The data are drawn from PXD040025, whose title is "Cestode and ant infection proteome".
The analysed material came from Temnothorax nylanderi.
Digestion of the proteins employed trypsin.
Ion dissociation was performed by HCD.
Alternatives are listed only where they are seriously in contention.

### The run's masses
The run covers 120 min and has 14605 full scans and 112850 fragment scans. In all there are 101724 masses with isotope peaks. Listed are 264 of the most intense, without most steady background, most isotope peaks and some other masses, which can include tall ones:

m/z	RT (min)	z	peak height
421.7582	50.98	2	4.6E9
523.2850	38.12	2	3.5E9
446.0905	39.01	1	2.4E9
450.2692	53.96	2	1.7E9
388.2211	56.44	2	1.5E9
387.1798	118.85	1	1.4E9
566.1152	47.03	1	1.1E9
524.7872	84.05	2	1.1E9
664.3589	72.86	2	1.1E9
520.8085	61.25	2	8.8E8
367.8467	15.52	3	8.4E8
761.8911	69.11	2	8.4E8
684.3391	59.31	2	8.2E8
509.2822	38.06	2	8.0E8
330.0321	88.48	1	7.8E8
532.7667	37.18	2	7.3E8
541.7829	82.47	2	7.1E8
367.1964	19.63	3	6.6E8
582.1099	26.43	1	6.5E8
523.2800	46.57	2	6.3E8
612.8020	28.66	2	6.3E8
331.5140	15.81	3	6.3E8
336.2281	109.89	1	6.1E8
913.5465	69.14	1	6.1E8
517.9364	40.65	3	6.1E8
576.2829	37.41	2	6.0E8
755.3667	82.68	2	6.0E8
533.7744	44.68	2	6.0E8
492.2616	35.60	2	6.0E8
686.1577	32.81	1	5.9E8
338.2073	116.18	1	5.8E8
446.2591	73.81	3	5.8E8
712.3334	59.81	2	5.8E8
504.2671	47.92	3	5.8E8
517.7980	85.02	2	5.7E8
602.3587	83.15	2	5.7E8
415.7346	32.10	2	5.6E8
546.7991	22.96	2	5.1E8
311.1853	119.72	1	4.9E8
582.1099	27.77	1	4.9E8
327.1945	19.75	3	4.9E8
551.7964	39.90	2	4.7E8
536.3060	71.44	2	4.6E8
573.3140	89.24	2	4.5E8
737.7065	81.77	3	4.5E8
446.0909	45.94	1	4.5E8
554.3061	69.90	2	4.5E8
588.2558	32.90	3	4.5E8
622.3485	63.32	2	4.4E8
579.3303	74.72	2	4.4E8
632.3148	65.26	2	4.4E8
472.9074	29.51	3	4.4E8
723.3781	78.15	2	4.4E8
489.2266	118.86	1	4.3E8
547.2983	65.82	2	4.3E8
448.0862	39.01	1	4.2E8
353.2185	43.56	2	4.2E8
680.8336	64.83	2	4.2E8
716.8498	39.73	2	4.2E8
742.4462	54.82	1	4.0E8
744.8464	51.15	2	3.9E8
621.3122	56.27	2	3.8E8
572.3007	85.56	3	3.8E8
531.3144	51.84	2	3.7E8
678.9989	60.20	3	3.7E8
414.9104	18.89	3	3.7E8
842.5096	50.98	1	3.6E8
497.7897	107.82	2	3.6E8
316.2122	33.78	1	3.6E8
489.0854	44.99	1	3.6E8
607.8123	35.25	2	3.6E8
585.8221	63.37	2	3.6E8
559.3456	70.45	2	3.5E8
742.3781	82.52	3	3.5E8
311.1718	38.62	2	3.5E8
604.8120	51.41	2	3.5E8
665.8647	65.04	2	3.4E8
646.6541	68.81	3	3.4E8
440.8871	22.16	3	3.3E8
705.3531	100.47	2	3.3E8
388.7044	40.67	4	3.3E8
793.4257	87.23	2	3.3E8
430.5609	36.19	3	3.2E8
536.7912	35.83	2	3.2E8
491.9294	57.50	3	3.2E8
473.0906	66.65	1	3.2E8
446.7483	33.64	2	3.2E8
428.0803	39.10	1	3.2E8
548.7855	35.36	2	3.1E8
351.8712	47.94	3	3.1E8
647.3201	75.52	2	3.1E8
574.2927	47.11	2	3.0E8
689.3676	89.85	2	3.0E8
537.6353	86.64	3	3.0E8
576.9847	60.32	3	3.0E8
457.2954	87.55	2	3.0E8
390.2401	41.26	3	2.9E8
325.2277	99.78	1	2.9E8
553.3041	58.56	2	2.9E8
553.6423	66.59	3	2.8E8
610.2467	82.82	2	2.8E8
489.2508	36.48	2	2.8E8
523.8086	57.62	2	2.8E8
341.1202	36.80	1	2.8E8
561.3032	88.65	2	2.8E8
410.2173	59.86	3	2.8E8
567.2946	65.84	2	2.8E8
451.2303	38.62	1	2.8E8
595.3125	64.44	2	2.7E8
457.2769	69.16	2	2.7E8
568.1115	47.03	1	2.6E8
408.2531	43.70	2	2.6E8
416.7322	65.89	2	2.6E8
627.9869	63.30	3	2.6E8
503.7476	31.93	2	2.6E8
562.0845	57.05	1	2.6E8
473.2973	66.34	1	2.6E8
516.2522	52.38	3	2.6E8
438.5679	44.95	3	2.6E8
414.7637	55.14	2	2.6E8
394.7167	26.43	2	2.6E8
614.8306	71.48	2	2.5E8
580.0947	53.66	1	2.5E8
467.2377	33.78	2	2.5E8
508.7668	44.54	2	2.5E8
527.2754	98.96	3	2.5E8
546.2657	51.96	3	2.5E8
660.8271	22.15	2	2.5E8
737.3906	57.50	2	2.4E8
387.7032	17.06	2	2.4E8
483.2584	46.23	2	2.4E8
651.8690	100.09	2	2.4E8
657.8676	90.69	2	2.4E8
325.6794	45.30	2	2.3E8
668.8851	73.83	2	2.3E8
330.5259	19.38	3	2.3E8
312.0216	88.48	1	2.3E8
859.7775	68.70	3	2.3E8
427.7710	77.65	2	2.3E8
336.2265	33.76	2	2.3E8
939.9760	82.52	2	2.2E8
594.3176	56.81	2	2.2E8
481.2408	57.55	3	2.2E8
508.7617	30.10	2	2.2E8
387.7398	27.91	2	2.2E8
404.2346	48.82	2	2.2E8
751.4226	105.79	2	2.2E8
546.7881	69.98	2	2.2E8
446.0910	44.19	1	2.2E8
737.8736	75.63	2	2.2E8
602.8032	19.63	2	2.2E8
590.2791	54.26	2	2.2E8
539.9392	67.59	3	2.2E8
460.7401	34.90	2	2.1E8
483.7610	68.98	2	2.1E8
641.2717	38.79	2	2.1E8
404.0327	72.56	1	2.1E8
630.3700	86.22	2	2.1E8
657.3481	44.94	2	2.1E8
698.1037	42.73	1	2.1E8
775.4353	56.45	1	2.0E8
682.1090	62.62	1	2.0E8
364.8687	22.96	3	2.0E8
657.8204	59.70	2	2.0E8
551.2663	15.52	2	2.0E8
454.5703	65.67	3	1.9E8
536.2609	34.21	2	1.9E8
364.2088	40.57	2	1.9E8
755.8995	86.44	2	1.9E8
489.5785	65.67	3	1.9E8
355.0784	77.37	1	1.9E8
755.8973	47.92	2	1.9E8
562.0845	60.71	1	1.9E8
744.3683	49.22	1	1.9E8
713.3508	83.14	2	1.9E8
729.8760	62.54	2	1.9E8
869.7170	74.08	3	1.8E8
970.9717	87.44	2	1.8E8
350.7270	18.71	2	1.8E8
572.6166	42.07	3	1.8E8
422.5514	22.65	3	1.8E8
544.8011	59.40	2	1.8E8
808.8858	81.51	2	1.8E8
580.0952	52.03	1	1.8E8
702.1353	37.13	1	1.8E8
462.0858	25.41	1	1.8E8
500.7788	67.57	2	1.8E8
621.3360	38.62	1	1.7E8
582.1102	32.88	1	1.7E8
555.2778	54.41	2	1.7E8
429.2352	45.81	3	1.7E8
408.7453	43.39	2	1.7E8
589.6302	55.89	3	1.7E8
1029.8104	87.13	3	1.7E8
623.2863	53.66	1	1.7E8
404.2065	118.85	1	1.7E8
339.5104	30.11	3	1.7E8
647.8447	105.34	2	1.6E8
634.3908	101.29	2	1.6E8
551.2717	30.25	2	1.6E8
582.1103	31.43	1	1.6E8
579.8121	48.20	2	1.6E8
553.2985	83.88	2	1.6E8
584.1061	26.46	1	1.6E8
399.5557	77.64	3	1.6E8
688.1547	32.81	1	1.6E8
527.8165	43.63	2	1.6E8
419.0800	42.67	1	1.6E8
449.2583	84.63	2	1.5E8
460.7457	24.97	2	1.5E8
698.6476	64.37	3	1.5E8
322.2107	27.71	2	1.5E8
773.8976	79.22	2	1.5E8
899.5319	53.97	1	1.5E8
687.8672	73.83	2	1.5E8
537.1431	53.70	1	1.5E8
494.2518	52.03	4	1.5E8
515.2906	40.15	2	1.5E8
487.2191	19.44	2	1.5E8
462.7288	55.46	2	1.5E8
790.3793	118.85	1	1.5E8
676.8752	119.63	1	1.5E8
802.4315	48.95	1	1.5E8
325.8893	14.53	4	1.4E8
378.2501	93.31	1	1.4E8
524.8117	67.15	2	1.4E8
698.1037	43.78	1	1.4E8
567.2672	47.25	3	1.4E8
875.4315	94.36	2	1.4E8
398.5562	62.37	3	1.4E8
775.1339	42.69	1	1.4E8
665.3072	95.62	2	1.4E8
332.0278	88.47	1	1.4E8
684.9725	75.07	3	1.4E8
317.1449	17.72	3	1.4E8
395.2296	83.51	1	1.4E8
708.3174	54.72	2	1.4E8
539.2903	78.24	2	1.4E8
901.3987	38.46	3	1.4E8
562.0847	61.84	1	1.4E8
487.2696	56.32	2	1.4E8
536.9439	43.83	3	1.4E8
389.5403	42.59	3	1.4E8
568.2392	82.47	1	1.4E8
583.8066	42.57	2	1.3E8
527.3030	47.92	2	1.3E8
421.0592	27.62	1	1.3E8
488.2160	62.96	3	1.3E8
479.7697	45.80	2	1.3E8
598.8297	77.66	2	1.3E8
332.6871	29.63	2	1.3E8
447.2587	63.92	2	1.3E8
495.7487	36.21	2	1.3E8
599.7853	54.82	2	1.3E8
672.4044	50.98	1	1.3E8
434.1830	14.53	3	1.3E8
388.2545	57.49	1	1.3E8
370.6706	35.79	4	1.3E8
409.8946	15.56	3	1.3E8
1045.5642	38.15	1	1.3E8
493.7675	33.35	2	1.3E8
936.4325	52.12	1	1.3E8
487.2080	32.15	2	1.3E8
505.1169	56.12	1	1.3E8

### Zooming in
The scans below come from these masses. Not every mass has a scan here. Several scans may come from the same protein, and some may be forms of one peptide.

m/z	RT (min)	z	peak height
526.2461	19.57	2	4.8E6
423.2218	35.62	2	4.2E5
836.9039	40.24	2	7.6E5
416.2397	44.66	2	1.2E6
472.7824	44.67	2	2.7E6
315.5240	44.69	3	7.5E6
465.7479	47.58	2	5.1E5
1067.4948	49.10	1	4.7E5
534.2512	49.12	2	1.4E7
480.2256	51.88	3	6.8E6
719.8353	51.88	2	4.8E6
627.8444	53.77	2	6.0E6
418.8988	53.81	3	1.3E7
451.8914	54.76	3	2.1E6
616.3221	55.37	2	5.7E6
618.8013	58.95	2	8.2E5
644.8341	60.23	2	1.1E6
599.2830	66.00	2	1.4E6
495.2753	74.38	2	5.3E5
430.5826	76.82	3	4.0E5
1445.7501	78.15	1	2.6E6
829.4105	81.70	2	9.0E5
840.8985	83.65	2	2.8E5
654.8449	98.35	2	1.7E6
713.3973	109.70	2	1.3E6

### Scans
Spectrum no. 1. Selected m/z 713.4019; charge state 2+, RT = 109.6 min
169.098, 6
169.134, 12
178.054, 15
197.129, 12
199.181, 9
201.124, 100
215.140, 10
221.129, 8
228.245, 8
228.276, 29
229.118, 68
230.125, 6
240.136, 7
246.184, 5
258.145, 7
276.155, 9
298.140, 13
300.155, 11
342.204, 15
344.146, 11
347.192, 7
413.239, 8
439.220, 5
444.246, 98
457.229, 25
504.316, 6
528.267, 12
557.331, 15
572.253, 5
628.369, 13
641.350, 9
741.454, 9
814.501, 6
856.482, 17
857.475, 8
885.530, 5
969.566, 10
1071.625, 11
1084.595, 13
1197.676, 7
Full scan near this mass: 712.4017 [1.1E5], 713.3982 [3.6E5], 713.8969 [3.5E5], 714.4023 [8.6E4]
Rank 1: DILDLDLALPAEK, 90%
From: Multifunctional fusion protein (DBV15_10466, A0A4S2L033, Temnothorax longispinosus)
Fragment ions:
- 276.155: y2
- 347.192: y3
- 444.246: y4
- 557.331: y5
- 628.369: y6
- 741.454: y7
- 856.482: y8
- 969.566: y9
- 1084.595: y10
- 1197.676: y11
- 229.118: b2
- 342.204: b3
- 457.229: b4
- 258.145: y2-H2O
- 439.220: b4-H2O
- 201.124: a2
- 169.098: int(PA)
- 298.140: int(PAE)
- 300.155: int(DLA)
- 344.146: int(DLD)
- 413.239: int(LDLA)

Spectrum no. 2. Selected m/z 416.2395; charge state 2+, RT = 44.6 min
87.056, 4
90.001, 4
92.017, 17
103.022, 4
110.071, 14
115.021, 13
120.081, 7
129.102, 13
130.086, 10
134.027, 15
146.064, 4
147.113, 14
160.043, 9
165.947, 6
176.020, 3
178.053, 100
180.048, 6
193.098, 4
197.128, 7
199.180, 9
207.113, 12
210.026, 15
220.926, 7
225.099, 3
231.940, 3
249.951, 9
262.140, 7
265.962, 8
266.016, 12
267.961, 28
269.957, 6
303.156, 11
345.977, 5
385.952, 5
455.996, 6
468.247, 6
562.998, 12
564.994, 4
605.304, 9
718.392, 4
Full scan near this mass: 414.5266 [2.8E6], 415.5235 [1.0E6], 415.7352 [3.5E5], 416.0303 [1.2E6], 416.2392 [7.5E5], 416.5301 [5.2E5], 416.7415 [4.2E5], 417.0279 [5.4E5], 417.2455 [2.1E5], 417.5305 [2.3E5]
Rank 1: LLHSSFK, 98%
From: Vitellogenin (DBV15_01195, A0A4S2JB42, Temnothorax longispinosus)
Fragment ions:
- 147.113: y1
- 468.247: y4
- 605.304: y5
- 303.156: y5++
- 718.392: y6
- 129.102: y1-H2O
- 130.086: y1-NH3
- 199.180: a2
- 110.071: immonium H
- 120.081: immonium F

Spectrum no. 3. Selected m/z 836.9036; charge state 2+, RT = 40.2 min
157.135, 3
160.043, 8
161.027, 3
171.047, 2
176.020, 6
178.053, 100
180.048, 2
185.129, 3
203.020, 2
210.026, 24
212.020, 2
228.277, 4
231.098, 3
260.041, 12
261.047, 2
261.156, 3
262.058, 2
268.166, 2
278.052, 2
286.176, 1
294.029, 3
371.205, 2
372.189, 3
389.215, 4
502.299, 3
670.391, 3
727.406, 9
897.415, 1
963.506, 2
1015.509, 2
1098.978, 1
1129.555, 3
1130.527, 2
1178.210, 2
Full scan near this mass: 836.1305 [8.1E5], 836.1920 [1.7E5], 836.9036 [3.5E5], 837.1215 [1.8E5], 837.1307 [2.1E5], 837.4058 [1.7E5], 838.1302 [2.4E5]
Rank 1: ALTEENC(+57.02)QGPALQNK, 99%
From: Vitellogenin (DBV15_01195, A0A4S2JB42, Temnothorax longispinosus)
Fragment ions:
- 261.156: y2
- 389.215: y3
- 502.299: y4
- 670.391: y6
- 727.406: y7
- 1015.509: y9
- 1129.555: y10
- 185.129: b2
- 286.176: b3
- 371.205: y3-H2O
- 372.189: y3-NH3
- 268.166: b3-H2O
- 157.135: a2

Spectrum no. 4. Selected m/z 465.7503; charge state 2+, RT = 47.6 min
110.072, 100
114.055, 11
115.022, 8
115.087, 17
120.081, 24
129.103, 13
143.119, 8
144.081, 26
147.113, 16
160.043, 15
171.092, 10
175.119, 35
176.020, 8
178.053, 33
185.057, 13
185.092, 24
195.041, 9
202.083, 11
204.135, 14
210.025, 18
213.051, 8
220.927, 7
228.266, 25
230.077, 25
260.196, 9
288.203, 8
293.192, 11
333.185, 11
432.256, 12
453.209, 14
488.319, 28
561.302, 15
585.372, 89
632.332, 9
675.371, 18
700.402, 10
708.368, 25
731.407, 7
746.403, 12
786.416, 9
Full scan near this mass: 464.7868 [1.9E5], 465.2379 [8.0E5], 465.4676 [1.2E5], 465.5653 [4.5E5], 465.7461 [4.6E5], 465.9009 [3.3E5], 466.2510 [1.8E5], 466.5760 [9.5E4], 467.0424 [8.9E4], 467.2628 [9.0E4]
Rank 1: (+42.01)-AAADNSVIK, 75%
From: Signal peptidase complex subunit 2 (LOC112468633, A0A6J1RFF8, Temnothorax curvispinosus), if the peptide is right
Fragment ions:
- 147.113: y1
- 260.196: y2
- 675.371: y6
- 746.403: y7
- 114.055: b1
- 185.092: b2
- 129.103: y1-H2O

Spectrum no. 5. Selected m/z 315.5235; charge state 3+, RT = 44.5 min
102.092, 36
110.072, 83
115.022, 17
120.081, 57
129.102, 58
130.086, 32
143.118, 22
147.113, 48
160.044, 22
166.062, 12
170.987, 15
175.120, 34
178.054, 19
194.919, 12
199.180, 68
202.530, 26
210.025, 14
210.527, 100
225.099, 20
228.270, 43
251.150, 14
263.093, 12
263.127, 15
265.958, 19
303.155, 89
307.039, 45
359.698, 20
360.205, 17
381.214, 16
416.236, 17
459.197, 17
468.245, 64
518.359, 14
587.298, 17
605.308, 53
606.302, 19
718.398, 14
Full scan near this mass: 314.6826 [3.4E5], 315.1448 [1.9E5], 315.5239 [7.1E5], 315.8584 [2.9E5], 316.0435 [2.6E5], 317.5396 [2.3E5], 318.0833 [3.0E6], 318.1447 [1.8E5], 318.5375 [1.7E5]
Relative to scan 2, the neutral mass is about 113.08 Da heavier. Shared peaks include that scan's y1, y4, y5, y5++ and y6.
Rank 1: ILLHSSFK, 99%
From: Vitellogenin (DBV15_01195, A0A4S2JB42, Temnothorax longispinosus)
Fragment ions:
- 147.113: y1
- 381.214: y3
- 468.245: y4
- 605.308: y5
- 303.155: y5++
- 718.398: y6
- 359.698: y6++
- 416.236: y7++
- 129.102: y1-H2O
- 130.086: y1-NH3
- 587.298: y5-H2O
- 199.180: a2
- 225.099: int(HS)
- 251.150: int(LH)
- 459.197: int(HSSF)
- 110.072: immonium H
- 120.081: immonium F

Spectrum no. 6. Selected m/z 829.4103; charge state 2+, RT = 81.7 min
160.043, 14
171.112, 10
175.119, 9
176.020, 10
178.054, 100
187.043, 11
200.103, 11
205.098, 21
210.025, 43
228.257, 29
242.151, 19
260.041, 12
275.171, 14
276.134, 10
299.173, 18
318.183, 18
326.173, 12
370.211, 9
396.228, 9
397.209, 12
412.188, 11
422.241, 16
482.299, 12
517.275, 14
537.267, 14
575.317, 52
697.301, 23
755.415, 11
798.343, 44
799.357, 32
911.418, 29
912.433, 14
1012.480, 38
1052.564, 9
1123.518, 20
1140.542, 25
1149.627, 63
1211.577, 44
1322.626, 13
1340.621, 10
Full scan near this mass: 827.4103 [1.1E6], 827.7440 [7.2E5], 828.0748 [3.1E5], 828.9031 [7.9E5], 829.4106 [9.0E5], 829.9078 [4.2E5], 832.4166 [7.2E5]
Rank 1: FGIQAQTITC(+57.02)DFQK at M+1, 99%
From: Proteasome subunit beta (LOC112456486, A0A6J1Q042, Temnothorax curvispinosus)
Fragment ions:
- 275.171: y2
- 422.241: y3
- 537.267: y4
- 697.301: y5
- 798.343: y6
- 911.418: y7
- 1012.480: y8
- 1140.542: y9
- 1211.577: y10
- 205.098: b2
- 318.183: b3
- 517.275: b5
- 1123.518: y9-NH3
- 1322.626: y11-NH3
- 299.173: int(GIQ)
- 370.211: int(GIQA)

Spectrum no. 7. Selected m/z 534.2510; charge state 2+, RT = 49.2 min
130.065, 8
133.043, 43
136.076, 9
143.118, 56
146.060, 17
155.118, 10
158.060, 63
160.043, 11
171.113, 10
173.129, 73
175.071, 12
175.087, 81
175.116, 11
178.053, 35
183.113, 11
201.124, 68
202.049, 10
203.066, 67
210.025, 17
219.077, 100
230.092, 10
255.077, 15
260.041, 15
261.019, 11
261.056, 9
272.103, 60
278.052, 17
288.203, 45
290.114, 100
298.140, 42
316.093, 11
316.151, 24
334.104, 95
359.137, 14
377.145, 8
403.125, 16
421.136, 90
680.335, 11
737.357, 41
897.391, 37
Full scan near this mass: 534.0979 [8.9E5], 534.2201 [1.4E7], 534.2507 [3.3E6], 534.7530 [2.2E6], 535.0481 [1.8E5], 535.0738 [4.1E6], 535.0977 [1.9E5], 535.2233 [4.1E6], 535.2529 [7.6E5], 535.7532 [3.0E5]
Rank 1: GLC(+57.02)GNYDLR, 99%
From: Vitellogenin (DBV15_01195, A0A4S2JB42, Temnothorax longispinosus)
Fragment ions:
- 175.116: y1
- 288.203: y2
- 680.335: y5
- 737.357: y6
- 897.391: y7
- 171.113: b2
- 143.118: a2
- 133.043: immonium C(cam)
- 136.076: immonium Y

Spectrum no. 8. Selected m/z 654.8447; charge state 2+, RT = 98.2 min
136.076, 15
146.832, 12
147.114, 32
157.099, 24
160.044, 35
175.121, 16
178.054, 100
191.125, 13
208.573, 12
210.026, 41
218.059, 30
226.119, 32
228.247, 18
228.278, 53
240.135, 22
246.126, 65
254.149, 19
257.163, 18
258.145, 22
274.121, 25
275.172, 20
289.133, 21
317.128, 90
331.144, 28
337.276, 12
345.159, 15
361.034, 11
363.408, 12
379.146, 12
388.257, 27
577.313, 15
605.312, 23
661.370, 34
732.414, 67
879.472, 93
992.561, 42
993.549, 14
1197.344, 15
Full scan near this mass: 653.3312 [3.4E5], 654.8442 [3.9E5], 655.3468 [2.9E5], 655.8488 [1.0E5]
Rank 1: VGC(+57.02)LFAC(+57.02)LLQK, 99%
From: Uncharacterized protein LOC112457863 isoform X1 (LOC112457863, A0A6J1Q427, Temnothorax curvispinosus)
Fragment ions:
- 147.114: y1
- 275.172: y2
- 388.257: y3
- 661.370: y5
- 732.414: y6
- 879.472: y7
- 992.561: y8
- 605.312: y10++
- 157.099: b2
- 317.128: b3
- 257.163: y2-H2O
- 258.145: y2-NH3
- 289.133: a3
- 218.059: int(GC(+57.02))
- 246.126: int(C(+57.02)L-CO)
- 274.121: int(C(+57.02)L)
- 331.144: int(GC(+57.02)L)
- 345.159: int(AC(+57.02)L)
- 379.146: int(FAC(+57.02))

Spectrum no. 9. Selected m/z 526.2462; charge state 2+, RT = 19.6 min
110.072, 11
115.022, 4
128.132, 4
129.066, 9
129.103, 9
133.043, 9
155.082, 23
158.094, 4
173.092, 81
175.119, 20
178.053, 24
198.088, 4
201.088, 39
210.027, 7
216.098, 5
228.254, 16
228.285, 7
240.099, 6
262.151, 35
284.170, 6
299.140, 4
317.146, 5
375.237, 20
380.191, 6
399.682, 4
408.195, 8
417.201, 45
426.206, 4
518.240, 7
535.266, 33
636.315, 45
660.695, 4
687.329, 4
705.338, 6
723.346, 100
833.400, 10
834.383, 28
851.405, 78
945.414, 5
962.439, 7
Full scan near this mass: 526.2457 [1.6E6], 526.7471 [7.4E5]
Rank 1: AEQSTC(+57.02)ISR, 99%
From: Vitellogenin (DBV15_01195, A0A4S2JB42, Temnothorax longispinosus)
Fragment ions:
- 175.119: y1
- 262.151: y2
- 375.237: y3
- 535.266: y4
- 636.315: y5
- 723.346: y6
- 851.405: y7
- 426.206: y7++
- 201.088: b2
- 158.094: y1-NH3
- 518.240: y4-NH3
- 705.338: y6-H2O
- 833.400: y7-H2O
- 834.383: y7-NH3
- 417.201: y7-H2O++
- 962.439: y8-H2O
- 173.092: a2
- 198.088: int(QS-H2O)
- 216.098: int(QS)
- 317.146: int(QST)
- 133.043: immonium C(cam)

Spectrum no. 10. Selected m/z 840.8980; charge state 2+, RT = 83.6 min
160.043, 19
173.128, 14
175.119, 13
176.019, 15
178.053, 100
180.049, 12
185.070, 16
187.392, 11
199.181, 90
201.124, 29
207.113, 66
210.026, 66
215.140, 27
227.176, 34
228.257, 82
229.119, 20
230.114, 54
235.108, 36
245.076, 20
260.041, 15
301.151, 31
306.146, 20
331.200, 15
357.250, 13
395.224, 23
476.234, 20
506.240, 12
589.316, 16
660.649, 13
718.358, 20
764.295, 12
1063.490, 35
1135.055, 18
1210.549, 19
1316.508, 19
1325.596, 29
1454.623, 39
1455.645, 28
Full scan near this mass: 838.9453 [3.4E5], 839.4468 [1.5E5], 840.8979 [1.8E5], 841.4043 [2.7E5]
Rank 1: ILEDFSEEELDDVK, 99%
From: Nardilysin-like (LOC112454920, A0A6J1PTY0, Temnothorax curvispinosus)
Fragment ions:
- 476.234: y4
- 589.316: y5
- 718.358: y6
- 1063.490: y9
- 1210.549: y10
- 1325.596: y11
- 1454.623: y12
- 227.176: b2
- 199.181: a2

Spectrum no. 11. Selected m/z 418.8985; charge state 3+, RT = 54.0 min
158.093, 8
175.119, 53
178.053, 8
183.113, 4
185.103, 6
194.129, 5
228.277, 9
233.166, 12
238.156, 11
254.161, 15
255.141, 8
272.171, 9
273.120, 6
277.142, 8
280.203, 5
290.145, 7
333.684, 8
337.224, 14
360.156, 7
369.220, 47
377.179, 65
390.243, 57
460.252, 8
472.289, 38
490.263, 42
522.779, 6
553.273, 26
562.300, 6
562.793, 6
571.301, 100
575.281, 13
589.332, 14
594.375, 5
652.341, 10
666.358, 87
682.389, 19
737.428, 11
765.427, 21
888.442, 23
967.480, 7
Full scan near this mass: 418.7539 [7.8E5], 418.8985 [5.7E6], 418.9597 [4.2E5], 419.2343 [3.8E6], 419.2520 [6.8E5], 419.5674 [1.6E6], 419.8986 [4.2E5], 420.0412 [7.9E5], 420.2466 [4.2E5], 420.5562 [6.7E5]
Rank 1: LPRPSDVISDR, 99%
From: Vitellogenin (DBV15_01195, A0A4S2JB42, Temnothorax longispinosus)
Fragment ions:
- 175.119: y1
- 290.145: y2
- 377.179: y3
- 490.263: y4
- 589.332: y5
- 888.442: y8
- 522.779: y9++
- 571.301: y10++
- 666.358: b6
- 333.684: b6++
- 765.427: b7
- 158.093: y1-NH3
- 273.120: y2-NH3
- 360.156: y3-NH3
- 562.300: y10-H2O++
- 562.793: y10-NH3++
- 737.428: a7
- 254.161: int(PR)
- 553.273: int(PRPSD)
- 652.341: int(PRPSDV)

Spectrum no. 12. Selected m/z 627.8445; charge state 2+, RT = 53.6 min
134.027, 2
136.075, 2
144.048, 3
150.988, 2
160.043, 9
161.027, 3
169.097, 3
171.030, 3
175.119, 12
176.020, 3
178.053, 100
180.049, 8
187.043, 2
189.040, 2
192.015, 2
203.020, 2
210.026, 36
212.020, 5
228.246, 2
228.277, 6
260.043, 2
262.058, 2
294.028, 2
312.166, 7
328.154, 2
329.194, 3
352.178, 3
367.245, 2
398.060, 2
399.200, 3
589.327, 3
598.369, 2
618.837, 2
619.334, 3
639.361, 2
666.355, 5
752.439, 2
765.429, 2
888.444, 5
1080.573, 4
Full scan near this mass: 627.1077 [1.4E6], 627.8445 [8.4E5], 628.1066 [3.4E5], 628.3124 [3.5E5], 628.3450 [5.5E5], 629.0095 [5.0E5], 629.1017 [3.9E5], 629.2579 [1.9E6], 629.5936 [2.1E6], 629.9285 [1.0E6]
The same neutral mass as scan 11, at another charge and at about the same time. Shared peaks include that scan's b6, b7, y1, y5 and y8.
Rank 1: LPRPSDVISDR, 90%
From: Vitellogenin (DBV15_01195, A0A4S2JB42, Temnothorax longispinosus)
Fragment ions:
- 175.119: y1
- 589.327: y5
- 888.444: y8
- 367.245: b3
- 666.355: b6
- 765.429: b7
- 1080.573: b10
- 618.837: p-H2O++
- 619.334: p-NH3++

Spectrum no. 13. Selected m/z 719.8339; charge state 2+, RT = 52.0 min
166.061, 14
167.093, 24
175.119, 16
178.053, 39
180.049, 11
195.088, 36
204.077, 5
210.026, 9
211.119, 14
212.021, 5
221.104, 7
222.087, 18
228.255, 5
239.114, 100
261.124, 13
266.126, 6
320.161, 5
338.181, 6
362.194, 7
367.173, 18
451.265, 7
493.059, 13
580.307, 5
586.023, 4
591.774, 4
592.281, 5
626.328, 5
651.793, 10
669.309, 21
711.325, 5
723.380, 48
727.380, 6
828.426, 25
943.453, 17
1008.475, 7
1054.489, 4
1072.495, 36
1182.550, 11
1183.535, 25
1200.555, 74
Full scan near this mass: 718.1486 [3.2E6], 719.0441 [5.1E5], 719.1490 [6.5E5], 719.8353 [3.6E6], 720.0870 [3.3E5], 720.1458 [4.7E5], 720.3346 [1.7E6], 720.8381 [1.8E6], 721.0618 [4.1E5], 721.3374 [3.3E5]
Rank 1: THQEN(+0.98)TFEIYR, 99%
From: Vitellogenin (DBV15_01195, A0A4S2JB42, Temnothorax longispinosus)
Fragment ions:
- 175.119: y1
- 338.181: y2
- 451.265: y3
- 580.307: y4
- 727.380: y5
- 828.426: y6
- 943.453: y7
- 1072.495: y8
- 1200.555: y9
- 669.309: y10++
- 239.114: b2
- 367.173: b3
- 1054.489: y8-H2O
- 1182.550: y9-H2O
- 1183.535: y9-NH3
- 591.774: y9-H2O++
- 221.104: b2-H2O
- 211.119: a2
- 711.325: p-NH3++
- 266.126: int(HQ)
- 592.281: y9-H2O++ M+1

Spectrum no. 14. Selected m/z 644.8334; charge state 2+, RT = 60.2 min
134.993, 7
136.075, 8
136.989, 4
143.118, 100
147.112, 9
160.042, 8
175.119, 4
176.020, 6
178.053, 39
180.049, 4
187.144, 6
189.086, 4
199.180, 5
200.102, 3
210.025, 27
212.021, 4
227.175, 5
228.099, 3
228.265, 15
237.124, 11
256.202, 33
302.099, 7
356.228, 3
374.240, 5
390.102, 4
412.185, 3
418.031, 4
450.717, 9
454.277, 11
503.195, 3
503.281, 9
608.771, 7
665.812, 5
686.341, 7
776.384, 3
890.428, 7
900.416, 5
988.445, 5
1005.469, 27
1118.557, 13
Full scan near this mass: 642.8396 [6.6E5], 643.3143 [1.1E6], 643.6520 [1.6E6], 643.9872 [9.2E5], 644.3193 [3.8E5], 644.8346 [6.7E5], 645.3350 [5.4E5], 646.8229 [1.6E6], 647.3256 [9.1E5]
Rank 1: (+57.02)-ILDNC(+57.02)IEQVK, 90%
From: Uncharacterized protein LOC112457863 isoform X1 (LOC112457863, A0A6J1Q427, Temnothorax curvispinosus)
Fragment ions:
- 147.112: y1
- 374.240: y3
- 503.281: y4
- 776.384: y6
- 890.428: y7
- 1005.469: y8
- 1118.557: y9
- 356.228: y3-H2O
- 988.445: y8-NH3
- 143.118: a1
- 256.202: a2

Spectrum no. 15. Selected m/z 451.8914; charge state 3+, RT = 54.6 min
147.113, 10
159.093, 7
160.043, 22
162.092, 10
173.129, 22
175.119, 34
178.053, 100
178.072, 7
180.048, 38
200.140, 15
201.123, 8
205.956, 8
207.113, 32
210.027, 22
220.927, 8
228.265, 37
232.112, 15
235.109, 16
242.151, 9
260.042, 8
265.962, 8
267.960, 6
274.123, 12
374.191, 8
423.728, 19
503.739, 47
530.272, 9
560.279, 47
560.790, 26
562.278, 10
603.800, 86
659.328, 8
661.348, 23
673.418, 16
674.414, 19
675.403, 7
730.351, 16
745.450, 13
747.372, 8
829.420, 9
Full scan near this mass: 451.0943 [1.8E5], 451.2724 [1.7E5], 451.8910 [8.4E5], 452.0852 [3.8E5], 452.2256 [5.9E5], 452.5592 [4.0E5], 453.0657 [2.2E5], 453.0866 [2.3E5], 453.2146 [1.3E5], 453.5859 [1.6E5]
Rank 1: FSLC(+57.02)VAEESRR, 99%
From: Uncharacterized protein LOC112457863 isoform X1 (LOC112457863, A0A6J1Q427, Temnothorax curvispinosus)
Fragment ions:
- 175.119: y1
- 747.372: y6
- 374.191: y6++
- 423.728: y7++
- 503.739: y8++
- 560.279: y9++
- 603.800: y10++
- 235.109: b2
- 530.272: y4-NH3
- 730.351: y6-NH3
- 829.420: y7-NH3
- 207.113: a2

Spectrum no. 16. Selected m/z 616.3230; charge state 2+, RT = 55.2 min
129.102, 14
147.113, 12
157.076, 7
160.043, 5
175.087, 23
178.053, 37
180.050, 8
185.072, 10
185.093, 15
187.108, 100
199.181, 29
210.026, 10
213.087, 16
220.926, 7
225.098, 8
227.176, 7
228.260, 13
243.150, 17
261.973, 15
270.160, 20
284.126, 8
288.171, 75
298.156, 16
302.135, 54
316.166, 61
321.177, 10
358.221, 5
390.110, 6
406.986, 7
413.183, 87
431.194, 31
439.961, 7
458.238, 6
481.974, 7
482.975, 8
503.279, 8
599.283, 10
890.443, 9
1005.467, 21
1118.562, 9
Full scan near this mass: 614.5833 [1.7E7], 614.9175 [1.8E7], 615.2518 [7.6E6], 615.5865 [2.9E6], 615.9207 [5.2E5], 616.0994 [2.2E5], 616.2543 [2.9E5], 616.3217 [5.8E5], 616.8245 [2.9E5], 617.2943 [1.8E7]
Compared with scan 14, this peptide measures about 57.02 Da lighter. The peaks in common include scan 14's y1, y4, y7, y8 and y9.
Rank 1: ILDNC(+57.02)IEQVK, 90%
From: Uncharacterized protein LOC112457863 isoform X1 (LOC112457863, A0A6J1Q427, Temnothorax curvispinosus)
Fragment ions:
- 147.113: y1
- 503.279: y4
- 890.443: y7
- 1005.467: y8
- 1118.562: y9
- 227.176: b2
- 129.102: y1-H2O
- 199.181: a2

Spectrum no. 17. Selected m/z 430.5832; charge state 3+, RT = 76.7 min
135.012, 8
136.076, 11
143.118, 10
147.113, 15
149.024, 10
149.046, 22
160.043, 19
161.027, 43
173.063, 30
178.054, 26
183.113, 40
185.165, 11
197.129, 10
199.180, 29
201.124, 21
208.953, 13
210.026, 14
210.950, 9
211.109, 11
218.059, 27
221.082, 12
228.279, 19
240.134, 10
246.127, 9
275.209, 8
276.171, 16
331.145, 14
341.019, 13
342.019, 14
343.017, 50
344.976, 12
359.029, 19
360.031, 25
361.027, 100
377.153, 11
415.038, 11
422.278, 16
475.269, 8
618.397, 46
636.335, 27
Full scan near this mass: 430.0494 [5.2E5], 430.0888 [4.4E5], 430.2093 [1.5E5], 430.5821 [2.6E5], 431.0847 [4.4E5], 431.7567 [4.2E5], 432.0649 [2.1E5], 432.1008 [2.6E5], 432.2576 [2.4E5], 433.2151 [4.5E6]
Rank 1: no confident match

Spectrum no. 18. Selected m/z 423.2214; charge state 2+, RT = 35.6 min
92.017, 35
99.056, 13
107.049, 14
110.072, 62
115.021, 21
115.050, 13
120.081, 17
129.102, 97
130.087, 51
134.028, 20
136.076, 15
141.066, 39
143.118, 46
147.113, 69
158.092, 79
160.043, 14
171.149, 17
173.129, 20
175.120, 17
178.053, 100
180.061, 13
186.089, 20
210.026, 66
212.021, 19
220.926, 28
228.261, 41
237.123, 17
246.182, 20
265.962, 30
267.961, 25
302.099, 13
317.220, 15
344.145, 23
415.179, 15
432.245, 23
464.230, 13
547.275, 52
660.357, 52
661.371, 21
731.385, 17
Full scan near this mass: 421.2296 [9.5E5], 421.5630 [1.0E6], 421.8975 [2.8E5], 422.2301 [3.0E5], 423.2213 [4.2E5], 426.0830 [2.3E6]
Rank 1: NALDDAVK, 90%; alternatively NAIDVGEK, 5%
More than one sequence is compatible with the scan.
From: Signal peptidase complex subunit 2 (LOC112468633, A0A6J1RFF8, Temnothorax curvispinosus)
Fragment ions for the first candidate:
- 147.113: y1
- 246.182: y2
- 317.220: y3
- 432.245: y4
- 547.275: y5
- 660.357: y6
- 731.385: y7
- 186.089: b2
- 129.102: y1-H2O
- 130.087: y1-NH3
- 158.092: a2
- 302.099: int(DDA)
- 344.145: int(LDD)

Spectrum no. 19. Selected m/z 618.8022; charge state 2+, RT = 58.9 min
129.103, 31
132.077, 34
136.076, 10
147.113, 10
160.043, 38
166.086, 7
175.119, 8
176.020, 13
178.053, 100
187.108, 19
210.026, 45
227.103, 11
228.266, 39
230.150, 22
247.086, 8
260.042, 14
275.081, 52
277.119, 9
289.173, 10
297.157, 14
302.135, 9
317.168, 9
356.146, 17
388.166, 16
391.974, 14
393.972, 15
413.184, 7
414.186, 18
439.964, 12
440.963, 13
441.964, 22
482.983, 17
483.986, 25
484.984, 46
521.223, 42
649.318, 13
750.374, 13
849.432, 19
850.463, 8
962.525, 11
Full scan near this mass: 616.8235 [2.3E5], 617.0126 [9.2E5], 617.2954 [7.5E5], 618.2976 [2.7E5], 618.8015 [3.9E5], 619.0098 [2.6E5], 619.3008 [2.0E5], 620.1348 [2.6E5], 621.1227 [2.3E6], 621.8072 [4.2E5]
Rank 1: NC(+57.02)IVTKPEEF, 99%
From: Vitellogenin (DBV15_01195, A0A4S2JB42, Temnothorax longispinosus)
Fragment ions:
- 166.086: y1
- 521.223: y4
- 649.318: y5
- 750.374: y6
- 849.432: y7
- 962.525: y8
- 275.081: b2
- 388.166: b3
- 277.119: y2-H2O
- 247.086: a2
- 356.146: int(PEE)

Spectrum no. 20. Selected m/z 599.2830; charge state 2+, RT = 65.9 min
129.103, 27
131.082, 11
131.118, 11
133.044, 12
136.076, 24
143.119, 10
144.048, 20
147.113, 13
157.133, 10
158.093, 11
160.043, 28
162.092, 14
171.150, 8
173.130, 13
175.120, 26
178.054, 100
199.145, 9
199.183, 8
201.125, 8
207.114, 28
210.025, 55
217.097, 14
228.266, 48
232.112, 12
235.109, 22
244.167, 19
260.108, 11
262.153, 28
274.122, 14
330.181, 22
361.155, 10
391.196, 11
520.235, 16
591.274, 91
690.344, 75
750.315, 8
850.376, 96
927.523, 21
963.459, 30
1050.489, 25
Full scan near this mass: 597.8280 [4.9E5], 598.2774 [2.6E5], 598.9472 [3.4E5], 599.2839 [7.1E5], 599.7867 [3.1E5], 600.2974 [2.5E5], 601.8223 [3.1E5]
Relative to scan 15, this peptide measures about 156.10 Da lighter. Recurring here: that scan's b2 and y1. Moved by the same mass: that scan's y6 to 591.274 (y5 here).
Rank 1: FSLC(+57.02)VAEESR, 99%
From: Uncharacterized protein LOC112457863 isoform X1 (LOC112457863, A0A6J1Q427, Temnothorax curvispinosus)
Fragment ions:
- 175.120: y1
- 262.153: y2
- 391.196: y3
- 520.235: y4
- 591.274: y5
- 690.344: y6
- 850.376: y7
- 963.459: y8
- 1050.489: y9
- 235.109: b2
- 158.093: y1-NH3
- 217.097: b2-H2O
- 330.181: b3-H2O
- 207.114: a2
- 173.130: int(SL-CO)
- 201.125: int(SL)
- 232.112: int(C(+57.02)V-CO)
- 260.108: int(C(+57.02)V)
- 274.122: int(LC(+57.02))
- 361.155: int(SLC(+57.02))
- 133.044: immonium C(cam)

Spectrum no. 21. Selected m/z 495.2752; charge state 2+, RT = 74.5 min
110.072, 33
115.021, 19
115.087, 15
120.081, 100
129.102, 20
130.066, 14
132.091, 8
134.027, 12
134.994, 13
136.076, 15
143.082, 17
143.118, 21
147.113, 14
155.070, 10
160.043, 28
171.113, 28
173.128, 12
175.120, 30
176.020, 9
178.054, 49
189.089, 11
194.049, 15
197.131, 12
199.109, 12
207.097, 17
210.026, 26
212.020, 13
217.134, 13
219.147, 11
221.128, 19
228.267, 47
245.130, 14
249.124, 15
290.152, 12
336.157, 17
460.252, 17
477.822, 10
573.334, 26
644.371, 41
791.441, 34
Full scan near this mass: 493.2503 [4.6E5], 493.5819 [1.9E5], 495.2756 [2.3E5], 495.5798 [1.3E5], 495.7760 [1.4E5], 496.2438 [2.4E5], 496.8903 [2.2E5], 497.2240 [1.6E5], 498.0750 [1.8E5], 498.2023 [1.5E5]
Rank 1: TPFAIGIDR, 99%
From: Uncharacterized protein LOC112461853 (LOC112461853, A0A6J1QKS2, Temnothorax curvispinosus)
Fragment ions:
- 175.120: y1
- 460.252: y4
- 573.334: y5
- 644.371: y6
- 791.441: y7
- 199.109: b2
- 171.113: a2
- 120.081: immonium F

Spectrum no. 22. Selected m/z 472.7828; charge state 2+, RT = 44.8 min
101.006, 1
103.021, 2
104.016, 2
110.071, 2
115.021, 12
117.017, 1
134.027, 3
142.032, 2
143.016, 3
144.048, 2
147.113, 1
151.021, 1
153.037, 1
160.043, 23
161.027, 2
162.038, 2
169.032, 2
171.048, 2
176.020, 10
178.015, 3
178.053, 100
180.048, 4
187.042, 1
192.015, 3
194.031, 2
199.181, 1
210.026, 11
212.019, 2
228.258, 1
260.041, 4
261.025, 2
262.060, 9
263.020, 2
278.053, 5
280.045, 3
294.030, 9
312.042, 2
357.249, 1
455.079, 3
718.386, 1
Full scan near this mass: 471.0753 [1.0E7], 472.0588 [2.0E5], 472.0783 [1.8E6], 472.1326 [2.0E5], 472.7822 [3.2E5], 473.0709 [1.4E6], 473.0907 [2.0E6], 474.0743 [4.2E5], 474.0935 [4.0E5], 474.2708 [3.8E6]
Rank 1: ILLHSSFK, 90%
From: Vitellogenin (DBV15_01195, A0A4S2JB42, Temnothorax longispinosus)
Fragment ions:
- 147.113: y1
- 718.386: y6
- 199.181: a2
- 110.071: immonium H

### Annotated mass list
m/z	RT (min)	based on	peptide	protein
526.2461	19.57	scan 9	AEQSTC(+57.02)ISR	Vitellogenin (A0A4S2JB42)
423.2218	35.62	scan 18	NALDDAVK	Signal peptidase complex subunit 2 (A0A6J1RFF8)
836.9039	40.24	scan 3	ALTEENC(+57.02)QGPALQNK	Vitellogenin (A0A4S2JB42)
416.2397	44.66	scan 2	LLHSSFK	Vitellogenin (A0A4S2JB42)
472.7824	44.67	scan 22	ILLHSSFK	Vitellogenin (A0A4S2JB42)
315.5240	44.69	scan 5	ILLHSSFK	Vitellogenin (A0A4S2JB42)
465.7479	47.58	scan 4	(+42.01)-AAADNSVIK (uncertain)	Signal peptidase complex subunit 2 (A0A6J1RFF8), if the peptide is right
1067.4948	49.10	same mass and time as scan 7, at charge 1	GLC(+57.02)GNYDLR	Vitellogenin (A0A4S2JB42)
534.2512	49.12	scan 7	GLC(+57.02)GNYDLR	Vitellogenin (A0A4S2JB42)
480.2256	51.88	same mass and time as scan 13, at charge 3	THQEN(+0.98)TFEIYR	Vitellogenin (A0A4S2JB42)
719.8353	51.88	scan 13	THQEN(+0.98)TFEIYR	Vitellogenin (A0A4S2JB42)
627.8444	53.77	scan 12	LPRPSDVISDR	Vitellogenin (A0A4S2JB42)
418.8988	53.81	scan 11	LPRPSDVISDR	Vitellogenin (A0A4S2JB42)
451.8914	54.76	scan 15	FSLC(+57.02)VAEESRR	Uncharacterized protein LOC112457863 isoform X1 (A0A6J1Q427)
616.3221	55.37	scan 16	ILDNC(+57.02)IEQVK	Uncharacterized protein LOC112457863 isoform X1 (A0A6J1Q427)
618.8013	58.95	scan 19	NC(+57.02)IVTKPEEF	Vitellogenin (A0A4S2JB42)
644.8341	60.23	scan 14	(+57.02)-ILDNC(+57.02)IEQVK	Uncharacterized protein LOC112457863 isoform X1 (A0A6J1Q427)
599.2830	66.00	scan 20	FSLC(+57.02)VAEESR	Uncharacterized protein LOC112457863 isoform X1 (A0A6J1Q427)
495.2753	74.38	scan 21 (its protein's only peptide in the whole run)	TPFAIGIDR	Uncharacterized protein LOC112461853 (A0A6J1QKS2) (rests on one peptide)
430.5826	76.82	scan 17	unassigned	-
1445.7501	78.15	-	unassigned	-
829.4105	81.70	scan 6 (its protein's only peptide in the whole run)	FGIQAQTITC(+57.02)DFQK at M+1	Proteasome subunit beta (A0A6J1Q042) (rests on one peptide)
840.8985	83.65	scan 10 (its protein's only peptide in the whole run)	ILEDFSEEELDDVK	Nardilysin-like (A0A6J1PTY0) (rests on one peptide)
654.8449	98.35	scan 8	VGC(+57.02)LFAC(+57.02)LLQK	Uncharacterized protein LOC112457863 isoform X1 (A0A6J1Q427)
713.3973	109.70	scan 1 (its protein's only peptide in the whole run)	DILDLDLALPAEK	Multifunctional fusion protein (A0A4S2L033) (rests on one peptide)

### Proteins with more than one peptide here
- Scans 2, 3, 5, 7, 9, 11, 12, 13, 19 and 22: 8 peptides of Vitellogenin (DBV15_01195, A0A4S2JB42, Temnothorax longispinosus). These scans cover residues 4411-4421, 4444-4451, 4458-4466, 4476-4485, 4490-4504 and 4507-4526 of its 4541 residues.
- Scans 8, 14, 15, 16 and 20: 4 peptides of Uncharacterized protein LOC112457863 isoform X1 (LOC112457863, A0A6J1Q427, Temnothorax curvispinosus). These scans cover residues 76-86, 120-129 and 141-151 of its 155 residues.